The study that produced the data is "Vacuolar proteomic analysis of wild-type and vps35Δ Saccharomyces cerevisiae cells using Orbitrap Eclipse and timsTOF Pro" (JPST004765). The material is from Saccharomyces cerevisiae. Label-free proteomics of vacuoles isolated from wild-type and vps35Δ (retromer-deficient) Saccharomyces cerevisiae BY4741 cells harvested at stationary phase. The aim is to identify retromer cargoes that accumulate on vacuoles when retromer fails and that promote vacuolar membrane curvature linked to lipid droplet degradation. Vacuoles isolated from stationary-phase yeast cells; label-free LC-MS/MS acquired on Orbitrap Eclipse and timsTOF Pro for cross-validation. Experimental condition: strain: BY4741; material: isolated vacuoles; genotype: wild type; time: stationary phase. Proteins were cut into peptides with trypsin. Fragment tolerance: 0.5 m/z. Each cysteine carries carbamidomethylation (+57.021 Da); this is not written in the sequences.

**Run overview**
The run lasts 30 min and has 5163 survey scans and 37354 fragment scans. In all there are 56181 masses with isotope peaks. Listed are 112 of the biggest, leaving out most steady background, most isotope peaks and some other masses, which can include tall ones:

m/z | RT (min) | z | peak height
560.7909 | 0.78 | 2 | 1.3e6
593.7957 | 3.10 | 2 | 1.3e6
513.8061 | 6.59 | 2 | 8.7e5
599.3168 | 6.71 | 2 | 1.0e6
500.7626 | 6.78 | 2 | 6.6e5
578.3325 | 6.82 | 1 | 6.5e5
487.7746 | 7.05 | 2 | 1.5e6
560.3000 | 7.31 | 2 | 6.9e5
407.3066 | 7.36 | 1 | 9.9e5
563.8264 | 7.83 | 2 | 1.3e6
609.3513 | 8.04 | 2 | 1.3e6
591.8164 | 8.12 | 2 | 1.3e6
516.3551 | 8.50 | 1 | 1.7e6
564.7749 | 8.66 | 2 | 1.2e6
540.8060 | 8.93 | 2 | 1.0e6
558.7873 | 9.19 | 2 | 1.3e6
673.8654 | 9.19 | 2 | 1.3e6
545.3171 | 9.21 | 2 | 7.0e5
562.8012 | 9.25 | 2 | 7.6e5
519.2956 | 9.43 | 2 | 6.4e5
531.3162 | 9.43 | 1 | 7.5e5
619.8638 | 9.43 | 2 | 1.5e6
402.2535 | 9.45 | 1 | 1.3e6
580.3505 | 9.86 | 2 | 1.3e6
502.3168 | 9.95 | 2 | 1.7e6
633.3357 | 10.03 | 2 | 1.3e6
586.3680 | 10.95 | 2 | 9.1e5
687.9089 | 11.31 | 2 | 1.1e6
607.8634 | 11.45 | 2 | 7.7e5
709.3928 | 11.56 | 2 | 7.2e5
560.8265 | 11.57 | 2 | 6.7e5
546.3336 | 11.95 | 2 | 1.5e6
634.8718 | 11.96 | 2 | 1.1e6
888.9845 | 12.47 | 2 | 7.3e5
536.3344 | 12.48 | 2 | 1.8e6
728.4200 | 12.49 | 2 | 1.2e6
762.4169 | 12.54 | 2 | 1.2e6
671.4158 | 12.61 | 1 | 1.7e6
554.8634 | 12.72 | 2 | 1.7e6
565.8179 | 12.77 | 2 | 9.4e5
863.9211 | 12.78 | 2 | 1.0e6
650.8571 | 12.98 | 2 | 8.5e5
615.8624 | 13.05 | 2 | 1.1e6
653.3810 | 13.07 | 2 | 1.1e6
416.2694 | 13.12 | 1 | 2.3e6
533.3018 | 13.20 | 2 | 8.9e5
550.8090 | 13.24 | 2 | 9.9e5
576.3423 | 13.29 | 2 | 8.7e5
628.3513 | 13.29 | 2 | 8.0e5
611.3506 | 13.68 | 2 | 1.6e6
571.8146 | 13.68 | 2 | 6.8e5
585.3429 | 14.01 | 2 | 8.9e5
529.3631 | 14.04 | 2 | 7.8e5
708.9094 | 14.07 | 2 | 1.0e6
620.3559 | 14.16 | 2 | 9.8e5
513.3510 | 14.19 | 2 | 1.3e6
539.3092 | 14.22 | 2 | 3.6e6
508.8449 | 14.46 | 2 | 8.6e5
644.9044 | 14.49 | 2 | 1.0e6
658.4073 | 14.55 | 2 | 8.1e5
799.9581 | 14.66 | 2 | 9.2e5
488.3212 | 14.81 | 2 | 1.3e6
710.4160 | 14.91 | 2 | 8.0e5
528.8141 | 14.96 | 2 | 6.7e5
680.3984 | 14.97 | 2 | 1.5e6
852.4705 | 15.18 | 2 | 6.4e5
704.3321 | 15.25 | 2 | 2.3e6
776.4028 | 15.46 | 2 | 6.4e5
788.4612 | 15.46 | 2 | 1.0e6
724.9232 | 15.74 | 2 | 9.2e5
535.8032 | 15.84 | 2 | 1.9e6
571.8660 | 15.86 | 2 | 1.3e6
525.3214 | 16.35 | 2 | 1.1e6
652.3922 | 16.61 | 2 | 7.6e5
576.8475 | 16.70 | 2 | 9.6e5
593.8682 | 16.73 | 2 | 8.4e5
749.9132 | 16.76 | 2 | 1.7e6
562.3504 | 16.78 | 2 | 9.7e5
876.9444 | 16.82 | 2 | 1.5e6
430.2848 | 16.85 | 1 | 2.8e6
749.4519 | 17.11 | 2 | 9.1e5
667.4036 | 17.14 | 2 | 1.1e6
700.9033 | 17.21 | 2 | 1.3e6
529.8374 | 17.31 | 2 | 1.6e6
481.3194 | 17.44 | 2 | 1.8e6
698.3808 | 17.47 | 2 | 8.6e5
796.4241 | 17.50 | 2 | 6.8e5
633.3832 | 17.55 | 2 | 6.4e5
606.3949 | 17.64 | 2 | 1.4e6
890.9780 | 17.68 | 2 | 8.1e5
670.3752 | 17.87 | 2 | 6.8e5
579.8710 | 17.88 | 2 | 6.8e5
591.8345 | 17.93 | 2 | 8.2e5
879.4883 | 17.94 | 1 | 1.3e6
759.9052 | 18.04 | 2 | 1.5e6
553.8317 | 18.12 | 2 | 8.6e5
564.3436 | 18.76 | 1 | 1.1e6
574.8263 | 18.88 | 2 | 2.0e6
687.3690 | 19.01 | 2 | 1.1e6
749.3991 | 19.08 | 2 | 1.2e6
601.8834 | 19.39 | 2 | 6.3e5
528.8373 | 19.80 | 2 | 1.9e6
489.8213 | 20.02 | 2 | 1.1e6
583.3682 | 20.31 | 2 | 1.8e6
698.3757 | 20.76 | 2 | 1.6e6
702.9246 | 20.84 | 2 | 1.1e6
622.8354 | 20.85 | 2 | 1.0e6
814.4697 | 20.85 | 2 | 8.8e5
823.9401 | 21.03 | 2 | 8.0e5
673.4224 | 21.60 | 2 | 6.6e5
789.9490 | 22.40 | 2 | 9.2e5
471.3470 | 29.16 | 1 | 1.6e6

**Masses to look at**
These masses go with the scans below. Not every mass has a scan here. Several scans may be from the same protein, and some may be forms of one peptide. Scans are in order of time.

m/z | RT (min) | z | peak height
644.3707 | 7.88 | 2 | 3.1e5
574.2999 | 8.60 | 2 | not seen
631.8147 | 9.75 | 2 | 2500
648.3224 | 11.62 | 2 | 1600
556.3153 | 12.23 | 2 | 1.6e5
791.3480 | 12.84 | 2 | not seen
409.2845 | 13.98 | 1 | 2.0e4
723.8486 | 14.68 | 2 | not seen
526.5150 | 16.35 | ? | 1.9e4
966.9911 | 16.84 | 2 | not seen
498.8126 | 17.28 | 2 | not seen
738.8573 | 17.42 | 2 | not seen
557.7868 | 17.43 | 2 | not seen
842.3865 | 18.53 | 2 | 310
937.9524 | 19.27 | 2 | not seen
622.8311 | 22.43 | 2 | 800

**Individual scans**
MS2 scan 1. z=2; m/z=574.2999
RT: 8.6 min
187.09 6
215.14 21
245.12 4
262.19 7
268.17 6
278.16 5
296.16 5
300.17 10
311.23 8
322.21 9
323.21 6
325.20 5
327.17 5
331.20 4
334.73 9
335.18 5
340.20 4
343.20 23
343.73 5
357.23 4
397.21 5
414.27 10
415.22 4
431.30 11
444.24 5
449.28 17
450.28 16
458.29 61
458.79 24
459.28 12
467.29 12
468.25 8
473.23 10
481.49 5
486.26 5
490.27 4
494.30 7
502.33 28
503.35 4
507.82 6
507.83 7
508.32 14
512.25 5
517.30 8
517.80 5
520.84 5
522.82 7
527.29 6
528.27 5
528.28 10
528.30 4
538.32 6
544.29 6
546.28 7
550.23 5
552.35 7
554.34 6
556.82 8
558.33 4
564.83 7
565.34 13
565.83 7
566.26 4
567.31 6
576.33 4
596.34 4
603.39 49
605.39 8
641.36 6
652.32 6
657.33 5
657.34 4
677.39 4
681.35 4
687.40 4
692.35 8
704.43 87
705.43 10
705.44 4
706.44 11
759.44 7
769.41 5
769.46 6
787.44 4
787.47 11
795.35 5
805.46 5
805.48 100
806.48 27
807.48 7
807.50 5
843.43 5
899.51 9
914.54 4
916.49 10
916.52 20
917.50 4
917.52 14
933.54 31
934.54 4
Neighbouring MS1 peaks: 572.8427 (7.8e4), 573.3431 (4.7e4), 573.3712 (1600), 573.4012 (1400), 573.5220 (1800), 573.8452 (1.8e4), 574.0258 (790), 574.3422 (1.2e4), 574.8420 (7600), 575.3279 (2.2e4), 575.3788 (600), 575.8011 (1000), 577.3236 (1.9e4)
Marked peaks:
- y4, 431.30
- y5, 502.33
- y6, 603.39
- y7, 704.43
- y8, 805.48
- y9, 933.54
- y9++, 467.29
- b2, 215.14
- b3, 343.20
- b4, 444.24
- y3-NH3, 300.17
- y4-NH3, 414.27
- y7-NH3, 687.40
- y8-H2O, 787.47
- y9-NH3, 916.52
- y9-H2O++, 458.29
- b3-H2O, 325.20
- b5-H2O, 527.29
- b5-NH3, 528.28
- a2, 187.09
- parent-H2O++, 565.34
- y5 iso1, 503.35
- y7 iso1, 705.43
- y8 iso1, 806.48
- y9-NH3 iso1, 917.50
- y9 iso1, 934.54
Hits: {"DVQTTTANGIK": "confident, 99%"}
From: Non-selective voltage-gated ion channel 1 (POR1, P04840)

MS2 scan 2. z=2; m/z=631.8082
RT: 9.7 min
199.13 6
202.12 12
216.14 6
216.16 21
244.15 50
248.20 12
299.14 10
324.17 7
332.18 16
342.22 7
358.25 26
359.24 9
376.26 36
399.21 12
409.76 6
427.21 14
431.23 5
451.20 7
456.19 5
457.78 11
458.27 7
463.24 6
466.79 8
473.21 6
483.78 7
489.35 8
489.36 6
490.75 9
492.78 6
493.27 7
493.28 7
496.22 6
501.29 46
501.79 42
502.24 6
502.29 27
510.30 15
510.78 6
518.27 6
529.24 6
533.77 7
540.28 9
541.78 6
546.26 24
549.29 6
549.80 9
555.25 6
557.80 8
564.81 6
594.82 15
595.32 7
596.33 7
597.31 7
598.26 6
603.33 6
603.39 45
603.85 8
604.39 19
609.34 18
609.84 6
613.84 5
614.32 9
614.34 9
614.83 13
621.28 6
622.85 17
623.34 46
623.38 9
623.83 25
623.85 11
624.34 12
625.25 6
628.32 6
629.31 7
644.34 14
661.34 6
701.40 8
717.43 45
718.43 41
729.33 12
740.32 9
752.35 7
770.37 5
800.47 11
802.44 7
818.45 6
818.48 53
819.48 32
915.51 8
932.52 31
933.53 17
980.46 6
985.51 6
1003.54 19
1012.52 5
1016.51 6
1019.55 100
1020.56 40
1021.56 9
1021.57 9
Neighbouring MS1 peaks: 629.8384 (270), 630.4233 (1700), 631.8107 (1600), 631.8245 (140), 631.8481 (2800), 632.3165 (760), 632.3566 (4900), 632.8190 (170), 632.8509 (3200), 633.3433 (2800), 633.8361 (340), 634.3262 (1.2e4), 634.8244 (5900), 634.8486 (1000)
Marked peaks:
- y2, 248.20
- y3, 376.26
- y4, 489.35
- y5, 603.39
- y6, 717.43
- y7, 818.48
- y7++, 409.76
- y8, 932.52
- y8++, 466.79
- y9, 1019.55
- y9++, 510.30
- b2, 244.15
- b5, 546.26
- y3-H2O, 358.25
- y7-H2O, 800.47
- y8-NH3, 915.51
- b4-H2O, 427.21
- b5-NH3, 529.24
- a2, 216.16
- a5, 518.27
- parent-H2O++, 622.85
- y7 iso1, 819.48
- y8 iso1, 933.53
- y9 iso1, 1020.56
Hits: {"GWSNTNNLQTK": "confident, 99%"}
From: Non-selective voltage-gated ion channel 1 (POR1, P04840)

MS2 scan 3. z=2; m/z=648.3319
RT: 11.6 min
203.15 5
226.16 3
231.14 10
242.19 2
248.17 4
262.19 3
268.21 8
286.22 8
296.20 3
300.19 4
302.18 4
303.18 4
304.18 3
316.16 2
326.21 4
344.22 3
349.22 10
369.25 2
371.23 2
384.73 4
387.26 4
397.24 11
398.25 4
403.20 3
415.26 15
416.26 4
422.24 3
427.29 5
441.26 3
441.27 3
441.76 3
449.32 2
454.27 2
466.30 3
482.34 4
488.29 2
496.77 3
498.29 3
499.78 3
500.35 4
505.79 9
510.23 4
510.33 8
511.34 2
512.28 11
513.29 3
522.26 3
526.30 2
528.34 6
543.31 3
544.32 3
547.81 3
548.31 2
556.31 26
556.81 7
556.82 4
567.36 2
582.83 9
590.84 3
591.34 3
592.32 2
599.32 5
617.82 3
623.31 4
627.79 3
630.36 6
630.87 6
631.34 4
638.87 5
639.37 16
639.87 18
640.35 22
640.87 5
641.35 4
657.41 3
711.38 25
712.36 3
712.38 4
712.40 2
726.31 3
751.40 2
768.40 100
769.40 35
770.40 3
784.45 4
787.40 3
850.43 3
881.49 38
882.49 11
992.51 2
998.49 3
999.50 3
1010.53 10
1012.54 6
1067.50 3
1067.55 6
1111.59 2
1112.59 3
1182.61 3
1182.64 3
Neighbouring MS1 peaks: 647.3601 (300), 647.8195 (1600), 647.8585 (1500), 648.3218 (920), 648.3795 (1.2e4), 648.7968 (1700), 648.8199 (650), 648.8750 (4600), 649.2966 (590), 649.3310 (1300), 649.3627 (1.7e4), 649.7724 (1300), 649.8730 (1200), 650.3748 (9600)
Marked peaks:
- y2, 262.19
- y3, 349.22
- y4, 512.28
- y5, 640.35
- y6, 711.38
- y7, 768.40
- y8, 881.49
- y9, 1010.53
- y9++, 505.79
- y10, 1111.59
- y10++, 556.31
- y11, 1182.64
- b3, 286.22
- b4, 415.26
- b5, 528.34
- b8, 784.45
- y5-NH3, 623.31
- y7-NH3, 751.40
- y9-H2O, 992.51
- y11-H2O++, 582.83
- b3-H2O, 268.21
- b4-H2O, 397.24
- b5-H2O, 510.33
- b6-H2O, 567.36
- a4, 387.26
- a5, 500.35
- parent-H2O++, 639.37
- b4 iso1, 416.26
- b5-H2O iso1, 511.34
- y4 iso1, 513.29
- y6 iso1, 712.36
- y7 iso1, 769.40
- y8 iso1, 882.49
Hits: {"IATELGAQYSSR": "confident, 99%"}
From: Aspartic proteinase 3 (YPS1, P32329)

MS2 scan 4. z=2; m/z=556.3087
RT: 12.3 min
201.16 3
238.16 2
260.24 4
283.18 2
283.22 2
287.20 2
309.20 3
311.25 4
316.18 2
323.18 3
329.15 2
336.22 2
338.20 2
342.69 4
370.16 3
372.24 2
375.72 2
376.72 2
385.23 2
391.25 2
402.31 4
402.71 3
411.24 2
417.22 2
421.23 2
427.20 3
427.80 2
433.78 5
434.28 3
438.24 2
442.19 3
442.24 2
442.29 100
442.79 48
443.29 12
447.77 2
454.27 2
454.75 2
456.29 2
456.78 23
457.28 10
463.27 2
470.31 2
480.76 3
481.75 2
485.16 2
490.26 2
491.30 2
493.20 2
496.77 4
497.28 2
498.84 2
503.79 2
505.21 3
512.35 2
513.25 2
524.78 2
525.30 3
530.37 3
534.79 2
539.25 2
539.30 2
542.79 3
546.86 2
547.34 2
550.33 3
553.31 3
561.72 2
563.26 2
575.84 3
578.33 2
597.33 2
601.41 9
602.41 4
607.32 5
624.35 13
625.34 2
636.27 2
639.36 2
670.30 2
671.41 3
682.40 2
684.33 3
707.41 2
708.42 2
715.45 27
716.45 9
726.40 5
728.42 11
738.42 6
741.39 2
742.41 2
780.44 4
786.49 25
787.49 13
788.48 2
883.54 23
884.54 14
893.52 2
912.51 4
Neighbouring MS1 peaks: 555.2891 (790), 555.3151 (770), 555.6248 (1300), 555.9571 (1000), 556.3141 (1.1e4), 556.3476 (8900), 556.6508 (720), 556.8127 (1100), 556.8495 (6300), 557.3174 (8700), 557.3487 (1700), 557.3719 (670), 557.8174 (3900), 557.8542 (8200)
Marked peaks:
- y2, 260.24
- y4, 402.31
- y5, 530.37
- y6, 601.41
- y7, 715.45
- y8, 786.49
- y9, 883.54
- y9++, 442.29
- a2, 201.16
- y6 iso1, 602.41
- y7 iso1, 716.45
- y8 iso1, 787.49
- y9 iso1, 884.54
Hits: {"DLPANAQAAIK": "confident, 99%"}
From: 5-methyltetrahydropteroyltriglutamate--homocysteine methyltransferase (MET6, P05694)

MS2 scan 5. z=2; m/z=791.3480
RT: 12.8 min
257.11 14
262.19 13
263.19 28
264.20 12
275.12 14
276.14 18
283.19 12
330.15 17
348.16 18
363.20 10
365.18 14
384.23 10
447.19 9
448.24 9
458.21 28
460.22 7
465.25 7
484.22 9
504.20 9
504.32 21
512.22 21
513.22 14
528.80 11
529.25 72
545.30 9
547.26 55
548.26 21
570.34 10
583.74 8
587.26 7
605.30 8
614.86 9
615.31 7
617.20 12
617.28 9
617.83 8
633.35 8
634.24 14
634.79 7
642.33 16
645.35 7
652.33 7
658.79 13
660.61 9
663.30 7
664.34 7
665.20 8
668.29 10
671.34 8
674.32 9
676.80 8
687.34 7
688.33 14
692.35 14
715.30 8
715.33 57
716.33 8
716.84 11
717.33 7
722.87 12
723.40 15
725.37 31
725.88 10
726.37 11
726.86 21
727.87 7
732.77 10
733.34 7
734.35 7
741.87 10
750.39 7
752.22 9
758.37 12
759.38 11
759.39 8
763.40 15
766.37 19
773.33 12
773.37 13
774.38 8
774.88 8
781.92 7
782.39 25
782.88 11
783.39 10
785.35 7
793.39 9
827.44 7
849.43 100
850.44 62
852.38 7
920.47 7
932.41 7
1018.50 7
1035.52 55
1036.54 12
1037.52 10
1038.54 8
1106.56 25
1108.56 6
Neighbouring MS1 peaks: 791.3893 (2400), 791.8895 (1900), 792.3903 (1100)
Marked peaks:
- y2, 262.19
- y4, 504.32
- y5, 633.35
- y7, 849.43
- y8, 1035.52
- y9, 1106.56
- y10++, 617.83
- y12++, 726.86
- b3, 348.16
- b5, 547.26
- b6, 733.34
- y5-H2O, 615.31
- y8-NH3, 1018.50
- b3-H2O, 330.15
- b4-H2O, 458.21
- b5-H2O, 529.25
- b6-H2O, 715.33
- b8-NH3, 932.41
- parent-H2O++, 782.39
- b5 iso1, 548.26
- y7 iso1, 850.44
- y8 iso1, 1036.54
Hits: {"EAM(ox)QAWSEEELSR": "confident, 99%"}
From: Glycogen debranching enzyme (GDB1, Q06625)

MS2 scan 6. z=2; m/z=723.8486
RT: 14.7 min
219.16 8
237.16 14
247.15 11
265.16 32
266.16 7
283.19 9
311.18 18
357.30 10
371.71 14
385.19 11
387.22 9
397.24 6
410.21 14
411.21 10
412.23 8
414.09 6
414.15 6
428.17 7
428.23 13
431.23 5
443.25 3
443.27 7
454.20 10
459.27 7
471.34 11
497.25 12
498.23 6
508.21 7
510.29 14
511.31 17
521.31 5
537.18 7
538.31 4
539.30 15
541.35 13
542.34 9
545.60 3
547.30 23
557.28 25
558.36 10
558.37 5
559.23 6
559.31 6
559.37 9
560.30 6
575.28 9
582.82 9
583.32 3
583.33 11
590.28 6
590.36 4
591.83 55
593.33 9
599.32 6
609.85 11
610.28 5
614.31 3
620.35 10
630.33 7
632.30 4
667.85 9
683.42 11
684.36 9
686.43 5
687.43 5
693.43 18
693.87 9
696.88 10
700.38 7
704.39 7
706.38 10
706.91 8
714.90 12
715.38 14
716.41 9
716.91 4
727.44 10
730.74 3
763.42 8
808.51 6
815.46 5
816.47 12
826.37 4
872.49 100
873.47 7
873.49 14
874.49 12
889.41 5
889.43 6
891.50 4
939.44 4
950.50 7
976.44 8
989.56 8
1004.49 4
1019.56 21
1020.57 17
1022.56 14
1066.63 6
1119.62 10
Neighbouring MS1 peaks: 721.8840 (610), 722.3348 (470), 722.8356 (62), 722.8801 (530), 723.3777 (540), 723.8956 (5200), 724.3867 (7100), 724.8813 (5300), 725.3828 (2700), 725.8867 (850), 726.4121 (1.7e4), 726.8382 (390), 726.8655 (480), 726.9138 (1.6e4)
Marked peaks:
- y3, 357.30
- y4, 471.34
- y6, 686.43
- y7, 815.46
- y8, 872.49
- y9, 1019.56
- y9++, 510.29
- y10++, 591.83
- b2, 265.16
- b3, 428.23
- b4, 575.28
- b5, 632.30
- b7, 889.43
- b8, 976.44
- y5-NH3, 541.35
- b2-H2O, 247.15
- b3-H2O, 410.21
- b4-H2O, 557.28
- b5-H2O, 614.31
- a2, 237.16
- a4, 547.30
- parent-H2O++, 714.90
- y8 iso1, 873.47
- y9 iso1, 1020.57
Hits: {"YTYFGEQSNLPK": "confident, 99%"}
From: 5-methyltetrahydropteroyltriglutamate--homocysteine methyltransferase (MET6, P05694)

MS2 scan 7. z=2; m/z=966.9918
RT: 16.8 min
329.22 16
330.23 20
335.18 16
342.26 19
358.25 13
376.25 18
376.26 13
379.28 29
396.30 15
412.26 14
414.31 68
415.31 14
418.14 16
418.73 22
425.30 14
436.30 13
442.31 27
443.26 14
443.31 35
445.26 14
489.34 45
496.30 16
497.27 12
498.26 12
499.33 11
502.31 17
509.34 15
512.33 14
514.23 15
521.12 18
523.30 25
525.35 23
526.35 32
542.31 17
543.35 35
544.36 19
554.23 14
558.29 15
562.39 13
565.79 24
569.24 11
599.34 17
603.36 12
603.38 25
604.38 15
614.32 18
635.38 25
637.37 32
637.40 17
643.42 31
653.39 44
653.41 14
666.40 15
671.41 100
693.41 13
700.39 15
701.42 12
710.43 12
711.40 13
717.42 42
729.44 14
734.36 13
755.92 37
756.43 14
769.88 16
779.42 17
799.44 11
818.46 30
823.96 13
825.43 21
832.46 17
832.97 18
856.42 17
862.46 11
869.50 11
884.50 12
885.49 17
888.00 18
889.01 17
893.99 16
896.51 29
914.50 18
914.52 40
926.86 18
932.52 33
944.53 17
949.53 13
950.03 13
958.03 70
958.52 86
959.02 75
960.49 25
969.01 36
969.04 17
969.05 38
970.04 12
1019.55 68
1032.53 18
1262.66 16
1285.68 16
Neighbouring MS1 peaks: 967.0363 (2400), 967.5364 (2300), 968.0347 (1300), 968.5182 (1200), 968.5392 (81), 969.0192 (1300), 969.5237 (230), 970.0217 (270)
Relative to scan 2, the neutral mass is about 670.37 Da heavier. Shared peaks include scan 2's y3, y4, y5, y6, y7, y8 and y9. Shifted by that mass: scan 2's b2 to 914.52 (b9 here).
Marked peaks:
- y3, 376.25
- y4, 489.34
- y5, 603.38
- y6, 717.42
- y7, 818.46
- y8, 932.52
- y9, 1019.55
- y11, 1262.66
- y16++, 888.00
- b4, 329.22
- b5, 442.31
- b6, 543.35
- b7, 671.41
- b9, 914.52
- y3-H2O, 358.25
- b6-H2O, 525.35
- b7-H2O, 653.39
- b8-H2O, 710.43
- b8-NH3, 711.40
- b9-H2O, 896.51
- a5, 414.31
- a7, 643.42
- a8 or y6-NH3, 700.39
- parent-H2O++, 958.03
Hits: {"TGLGLTQGWSNTNNLQTK": "confident, 99%"}
From: Non-selective voltage-gated ion channel 1 (POR1, P04840)

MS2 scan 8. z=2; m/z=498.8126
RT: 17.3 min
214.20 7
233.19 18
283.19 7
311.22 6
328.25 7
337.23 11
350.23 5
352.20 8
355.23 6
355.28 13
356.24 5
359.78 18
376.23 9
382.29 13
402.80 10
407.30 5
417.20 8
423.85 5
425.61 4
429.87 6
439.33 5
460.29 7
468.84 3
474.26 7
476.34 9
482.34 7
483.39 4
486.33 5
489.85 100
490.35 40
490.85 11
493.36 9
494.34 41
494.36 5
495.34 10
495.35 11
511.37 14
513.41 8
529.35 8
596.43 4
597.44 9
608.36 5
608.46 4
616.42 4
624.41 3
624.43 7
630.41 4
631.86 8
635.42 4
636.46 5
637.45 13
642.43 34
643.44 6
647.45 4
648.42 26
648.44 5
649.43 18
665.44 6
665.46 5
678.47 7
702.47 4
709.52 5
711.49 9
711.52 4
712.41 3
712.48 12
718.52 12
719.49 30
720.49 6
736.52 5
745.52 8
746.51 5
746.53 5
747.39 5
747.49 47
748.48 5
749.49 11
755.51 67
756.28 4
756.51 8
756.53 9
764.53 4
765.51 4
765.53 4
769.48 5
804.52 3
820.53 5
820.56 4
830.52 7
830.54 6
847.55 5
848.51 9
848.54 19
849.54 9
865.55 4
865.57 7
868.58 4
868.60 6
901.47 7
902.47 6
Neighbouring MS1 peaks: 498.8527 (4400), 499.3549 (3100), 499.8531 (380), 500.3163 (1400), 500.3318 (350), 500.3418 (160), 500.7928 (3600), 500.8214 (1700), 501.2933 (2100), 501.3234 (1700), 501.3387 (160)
Marked peaks:
- y2, 233.19
- y5, 486.33
- y6, 642.43
- y7, 755.51
- y8, 868.60
- b3, 355.28
- b4, 511.37
- b5, 608.36
- b6, 665.44
- b7, 764.53
- b8, 865.57
- y6-H2O, 624.43
- b3-H2O, 337.23
- b4-H2O, 493.36
- b4-NH3, 494.34
- b6-H2O, 647.45
- b6-NH3, 648.42
- b7-NH3, 747.49
- b8-H2O, 847.55
- b8-NH3, 848.54
- a2, 214.20
- a6, 637.45
- parent-H2O++, 489.85
- y6 iso1, 643.44
- b7-NH3 iso1, 748.48
- b8-NH3 iso1, 849.54
Hits: {"QLLRPGVTL": "confident, 99%"}
From: Non-selective voltage-gated ion channel 1 (POR1, P04840)

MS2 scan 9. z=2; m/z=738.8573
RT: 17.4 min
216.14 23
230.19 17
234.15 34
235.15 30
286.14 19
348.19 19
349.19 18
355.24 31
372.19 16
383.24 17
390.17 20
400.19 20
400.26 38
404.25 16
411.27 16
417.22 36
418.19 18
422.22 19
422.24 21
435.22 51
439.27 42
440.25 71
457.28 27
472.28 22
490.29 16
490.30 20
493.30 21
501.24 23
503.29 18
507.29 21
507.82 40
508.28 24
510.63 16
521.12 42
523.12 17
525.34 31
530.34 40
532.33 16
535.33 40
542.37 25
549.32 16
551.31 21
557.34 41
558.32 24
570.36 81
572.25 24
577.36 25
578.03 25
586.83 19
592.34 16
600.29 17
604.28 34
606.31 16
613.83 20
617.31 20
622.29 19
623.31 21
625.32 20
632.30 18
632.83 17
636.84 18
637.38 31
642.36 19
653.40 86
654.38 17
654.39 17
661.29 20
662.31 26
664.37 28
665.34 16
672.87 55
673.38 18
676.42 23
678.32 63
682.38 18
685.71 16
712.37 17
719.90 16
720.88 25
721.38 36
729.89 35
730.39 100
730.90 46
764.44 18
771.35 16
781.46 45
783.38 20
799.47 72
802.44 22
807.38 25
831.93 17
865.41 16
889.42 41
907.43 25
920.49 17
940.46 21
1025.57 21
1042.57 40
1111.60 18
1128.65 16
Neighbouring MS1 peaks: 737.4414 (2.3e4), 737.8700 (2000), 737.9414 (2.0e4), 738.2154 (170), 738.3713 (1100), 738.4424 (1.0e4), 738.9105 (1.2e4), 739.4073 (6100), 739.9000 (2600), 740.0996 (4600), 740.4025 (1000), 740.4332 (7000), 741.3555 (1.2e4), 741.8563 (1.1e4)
Marked peaks:
- y2, 234.15
- y3, 348.19
- y4, 435.22
- y6, 678.32
- y8, 907.43
- b2, 230.19
- b4, 400.26
- b5, 457.28
- b6, 570.36
- b8, 799.47
- b10, 1042.57
- y2-H2O, 216.14
- y6-NH3, 661.29
- b4-NH3, 383.24
- b5-H2O, 439.27
- b5-NH3, 440.25
- b7-H2O, 653.40
- b8-H2O, 781.46
- b10-NH3, 1025.57
- b11-H2O, 1111.60
- a6, 542.37
- parent-H2O++, 729.89
Hits: {"QTGLGLTQGWSNTN": "confident, 99%"}
From: Non-selective voltage-gated ion channel 1 (POR1, P04840)

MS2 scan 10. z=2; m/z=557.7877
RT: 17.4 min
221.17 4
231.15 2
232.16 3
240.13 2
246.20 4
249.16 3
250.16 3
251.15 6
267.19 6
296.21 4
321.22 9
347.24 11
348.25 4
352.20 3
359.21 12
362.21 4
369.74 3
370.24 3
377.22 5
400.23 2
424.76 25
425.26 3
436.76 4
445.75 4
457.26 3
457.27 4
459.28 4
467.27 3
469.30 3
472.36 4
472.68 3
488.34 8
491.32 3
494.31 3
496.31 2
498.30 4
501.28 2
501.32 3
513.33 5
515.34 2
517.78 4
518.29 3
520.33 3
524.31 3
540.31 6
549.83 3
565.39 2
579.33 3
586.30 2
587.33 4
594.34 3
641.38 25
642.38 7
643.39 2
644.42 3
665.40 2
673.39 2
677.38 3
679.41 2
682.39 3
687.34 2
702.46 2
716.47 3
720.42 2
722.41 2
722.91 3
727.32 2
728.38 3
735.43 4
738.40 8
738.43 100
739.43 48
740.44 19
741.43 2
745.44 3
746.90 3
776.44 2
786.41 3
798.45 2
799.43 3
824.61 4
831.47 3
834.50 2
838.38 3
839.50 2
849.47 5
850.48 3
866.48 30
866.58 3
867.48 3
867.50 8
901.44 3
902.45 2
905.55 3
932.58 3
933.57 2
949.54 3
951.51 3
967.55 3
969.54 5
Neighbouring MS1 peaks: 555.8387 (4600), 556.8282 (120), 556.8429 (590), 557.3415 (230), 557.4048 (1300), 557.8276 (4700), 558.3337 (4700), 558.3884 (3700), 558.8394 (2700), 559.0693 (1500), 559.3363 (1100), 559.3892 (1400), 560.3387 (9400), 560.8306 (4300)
Marked peaks:
- y2, 246.20
- y3, 347.24
- y4, 494.31
- y5, 641.38
- y5++, 321.22
- y6, 738.43
- y7, 866.48
- y8, 967.55
- b2, 249.16
- b3, 377.22
- y6-H2O, 720.42
- y7-NH3, 849.47
- y7-H2O++, 424.76
- y8-H2O, 949.54
- b2-H2O, 231.15
- b3-H2O, 359.21
- b4-NH3, 457.27
- a2, 221.17
- y5 iso1, 642.38
- y6 iso1, 739.43
- y7-NH3 iso1, 850.48
Hits: {"FTQPFFTAR": "confident, 99%"}
From: Non-selective voltage-gated ion channel 1 (POR1, P04840)

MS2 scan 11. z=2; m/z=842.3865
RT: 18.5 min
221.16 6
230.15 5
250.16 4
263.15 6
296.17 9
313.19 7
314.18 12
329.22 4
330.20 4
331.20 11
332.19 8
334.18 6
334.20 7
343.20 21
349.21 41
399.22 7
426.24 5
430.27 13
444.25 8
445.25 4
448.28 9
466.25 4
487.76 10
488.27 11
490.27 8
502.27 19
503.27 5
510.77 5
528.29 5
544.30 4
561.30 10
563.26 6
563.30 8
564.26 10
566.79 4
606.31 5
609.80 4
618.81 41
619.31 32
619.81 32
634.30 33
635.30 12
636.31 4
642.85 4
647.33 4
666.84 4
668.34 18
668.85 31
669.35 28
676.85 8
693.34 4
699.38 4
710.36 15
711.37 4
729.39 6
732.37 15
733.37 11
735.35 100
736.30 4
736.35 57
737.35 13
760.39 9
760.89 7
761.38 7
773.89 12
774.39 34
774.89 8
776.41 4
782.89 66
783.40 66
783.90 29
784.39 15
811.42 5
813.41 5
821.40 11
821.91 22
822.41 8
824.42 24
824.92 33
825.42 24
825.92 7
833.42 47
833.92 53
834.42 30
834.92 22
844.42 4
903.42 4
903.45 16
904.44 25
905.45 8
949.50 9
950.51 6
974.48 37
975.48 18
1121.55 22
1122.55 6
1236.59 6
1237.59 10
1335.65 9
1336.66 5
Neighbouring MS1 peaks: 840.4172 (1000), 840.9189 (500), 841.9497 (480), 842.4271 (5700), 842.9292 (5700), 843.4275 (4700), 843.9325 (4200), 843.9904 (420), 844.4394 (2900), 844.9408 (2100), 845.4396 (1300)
Marked peaks:
- y2, 221.16
- y3, 349.21
- y4, 448.28
- y6, 710.36
- y9, 949.50
- b2, 263.15
- b3, 426.24
- b5, 634.30
- b6, 735.35
- b8, 903.45
- b9, 974.48
- b9++, 487.76
- b10++, 561.30
- b11, 1236.59
- b11++, 618.81
- b12, 1335.65
- b12++, 668.34
- b13++, 732.37
- b14++, 782.89
- y3-H2O, 331.20
- y4-H2O, 430.27
- y6-NH3, 693.34
- a5, 606.31
- y11 or b10, 1121.55
- parent-H2O++, 833.42
- b5 iso1, 635.30
- b6 iso1, 736.30
- y9 iso1, 950.51
- b9 iso1, 975.48
- b12 iso1, 1336.66
Hits: {"DFYHATPAAFDVQTT": "confident, 99%"}
From: Non-selective voltage-gated ion channel 1 (POR1, P04840)

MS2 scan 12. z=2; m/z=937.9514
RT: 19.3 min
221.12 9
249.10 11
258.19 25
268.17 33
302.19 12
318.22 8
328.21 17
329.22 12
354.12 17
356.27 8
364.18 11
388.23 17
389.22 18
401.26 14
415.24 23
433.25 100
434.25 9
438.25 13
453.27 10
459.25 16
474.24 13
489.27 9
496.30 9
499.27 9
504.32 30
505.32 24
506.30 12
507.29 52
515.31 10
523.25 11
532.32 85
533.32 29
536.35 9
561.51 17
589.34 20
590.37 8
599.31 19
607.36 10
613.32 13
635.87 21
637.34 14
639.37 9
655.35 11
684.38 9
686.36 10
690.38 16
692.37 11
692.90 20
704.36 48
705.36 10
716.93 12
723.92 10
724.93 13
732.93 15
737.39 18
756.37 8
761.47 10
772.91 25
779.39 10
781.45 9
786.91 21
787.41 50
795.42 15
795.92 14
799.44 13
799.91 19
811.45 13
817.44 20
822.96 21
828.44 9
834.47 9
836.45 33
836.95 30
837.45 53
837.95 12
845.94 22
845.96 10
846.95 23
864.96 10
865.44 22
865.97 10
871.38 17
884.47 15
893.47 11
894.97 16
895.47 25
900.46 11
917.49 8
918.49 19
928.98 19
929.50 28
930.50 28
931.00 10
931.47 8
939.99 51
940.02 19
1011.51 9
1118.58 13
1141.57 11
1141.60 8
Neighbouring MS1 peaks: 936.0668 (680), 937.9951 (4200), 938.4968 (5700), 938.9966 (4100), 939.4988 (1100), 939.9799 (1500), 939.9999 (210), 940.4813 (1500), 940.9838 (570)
Marked peaks:
- b4, 433.25
- b5, 532.32
- b6, 589.34
- b7, 704.36
- b8, 817.44
- b9, 918.49
- b16++, 836.45
- b3-H2O, 268.17
- b4-H2O, 415.24
- b7-H2O, 686.36
- b8-H2O, 799.44
- b9-H2O, 900.46
- b11-H2O, 1118.58
- a3, 258.19
- a5, 504.32
- parent-H2O++, 928.98
- b4 iso1, 434.25
- b5 iso1, 533.32
- b6 iso1, 590.37
- b7 iso1, 705.36
Hits: {"SPTFVGDLTM(ox)AHEGIVGGA": "confident, 99%"}
From: Non-selective voltage-gated ion channel 1 (POR1, P04840)

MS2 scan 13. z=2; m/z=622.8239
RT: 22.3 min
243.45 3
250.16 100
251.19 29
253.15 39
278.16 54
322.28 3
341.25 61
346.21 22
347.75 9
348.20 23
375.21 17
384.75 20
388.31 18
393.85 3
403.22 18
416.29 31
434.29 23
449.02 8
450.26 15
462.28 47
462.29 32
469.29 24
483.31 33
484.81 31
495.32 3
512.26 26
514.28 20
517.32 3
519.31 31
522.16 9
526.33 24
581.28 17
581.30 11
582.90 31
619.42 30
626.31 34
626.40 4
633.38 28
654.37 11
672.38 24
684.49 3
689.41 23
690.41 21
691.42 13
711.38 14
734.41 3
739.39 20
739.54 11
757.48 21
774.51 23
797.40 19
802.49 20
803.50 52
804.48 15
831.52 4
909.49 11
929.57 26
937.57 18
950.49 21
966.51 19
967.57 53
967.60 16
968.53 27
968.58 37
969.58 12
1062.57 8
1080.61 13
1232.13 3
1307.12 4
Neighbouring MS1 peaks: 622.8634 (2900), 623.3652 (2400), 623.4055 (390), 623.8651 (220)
Marked peaks:
- y6, 619.42
- y9, 967.57
- b2, 278.16
- b3, 375.21
- b5, 626.31
- b6, 739.39
- b8, 909.49
- b9, 966.51
- y9-NH3, 950.49
- b10-NH3, 1062.57
- a2, 250.16
Hits: {"NYPNHIGLGLF": "confident, 98%"}
From: 5-methyltetrahydropteroyltriglutamate--homocysteine methyltransferase (MET6, P05694)

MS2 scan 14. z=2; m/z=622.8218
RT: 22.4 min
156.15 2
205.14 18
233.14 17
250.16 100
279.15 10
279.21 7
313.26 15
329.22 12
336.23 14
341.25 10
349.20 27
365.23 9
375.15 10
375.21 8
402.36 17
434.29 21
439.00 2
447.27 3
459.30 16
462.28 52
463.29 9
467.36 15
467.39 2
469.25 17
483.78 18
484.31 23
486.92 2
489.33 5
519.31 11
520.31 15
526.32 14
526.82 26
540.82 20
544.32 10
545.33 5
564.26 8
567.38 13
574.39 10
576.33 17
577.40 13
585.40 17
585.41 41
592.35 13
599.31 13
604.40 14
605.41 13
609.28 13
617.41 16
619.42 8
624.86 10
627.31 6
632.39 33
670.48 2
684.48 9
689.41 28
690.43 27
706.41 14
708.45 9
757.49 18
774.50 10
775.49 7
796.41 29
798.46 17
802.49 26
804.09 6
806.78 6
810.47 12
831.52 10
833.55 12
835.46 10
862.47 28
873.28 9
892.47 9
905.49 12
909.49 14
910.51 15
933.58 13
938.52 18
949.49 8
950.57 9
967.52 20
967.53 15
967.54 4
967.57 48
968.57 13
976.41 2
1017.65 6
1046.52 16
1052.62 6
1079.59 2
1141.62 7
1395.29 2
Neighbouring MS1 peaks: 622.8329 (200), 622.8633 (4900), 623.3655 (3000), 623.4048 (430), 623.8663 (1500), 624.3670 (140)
The same precursor as scan 13 and at about the same time. The peaks in common include scan 13's b3, b8, y6 and y9.
Marked peaks:
- y2, 279.15
- y3, 336.23
- y6, 619.42
- y9, 967.57
- b3, 375.15
- b4, 489.33
- b7, 796.41
- b8, 909.49
- b10, 1079.59
- y9-NH3, 950.57
- b5-NH3, 609.28
- b8-NH3, 892.47
- b9-NH3, 949.49
- a2, 250.16
- y9 iso1, 968.57
Hits: {"NYPNHIGLGLF": "confident, 99%"}
From: 5-methyltetrahydropteroyltriglutamate--homocysteine methyltransferase (MET6, P05694)

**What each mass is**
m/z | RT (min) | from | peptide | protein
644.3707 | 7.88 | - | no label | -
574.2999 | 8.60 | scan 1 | DVQTTTANGIK | POR1
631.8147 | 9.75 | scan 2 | GWSNTNNLQTK | POR1
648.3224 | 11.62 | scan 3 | IATELGAQYSSR | YPS1
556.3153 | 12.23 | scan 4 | DLPANAQAAIK | MET6
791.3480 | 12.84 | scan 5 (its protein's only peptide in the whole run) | EAM(ox)QAWSEEELSR | GDB1 (rests on one peptide)
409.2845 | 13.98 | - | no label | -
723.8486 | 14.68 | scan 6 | YTYFGEQSNLPK | MET6
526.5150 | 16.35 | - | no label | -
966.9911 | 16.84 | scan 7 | TGLGLTQGWSNTNNLQTK | POR1
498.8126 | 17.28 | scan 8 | QLLRPGVTL | POR1
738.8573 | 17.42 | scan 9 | QTGLGLTQGWSNTN | POR1
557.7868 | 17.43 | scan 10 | FTQPFFTAR | POR1
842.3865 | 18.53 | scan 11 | DFYHATPAAFDVQTT | POR1
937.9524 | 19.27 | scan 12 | SPTFVGDLTM(ox)AHEGIVGGA | POR1
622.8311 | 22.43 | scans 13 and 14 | NYPNHIGLGLF | MET6

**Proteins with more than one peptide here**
- Scans 1, 2, 7, 8, 9, 10, 11 and 12: 8 peptides of Non-selective voltage-gated ion channel 1 (POR1, P04840). These scans cover residues 20-40, 66-84, 116-124, 133-151 and 249-257 of its 283 residues.
- Scans 4, 6, 13 and 14: 3 peptides of 5-methyltetrahydropteroyltriglutamate--homocysteine methyltransferase (MET6, P05694). These scans cover residues 222-232, 235-246 and 692-702 of its 767 residues.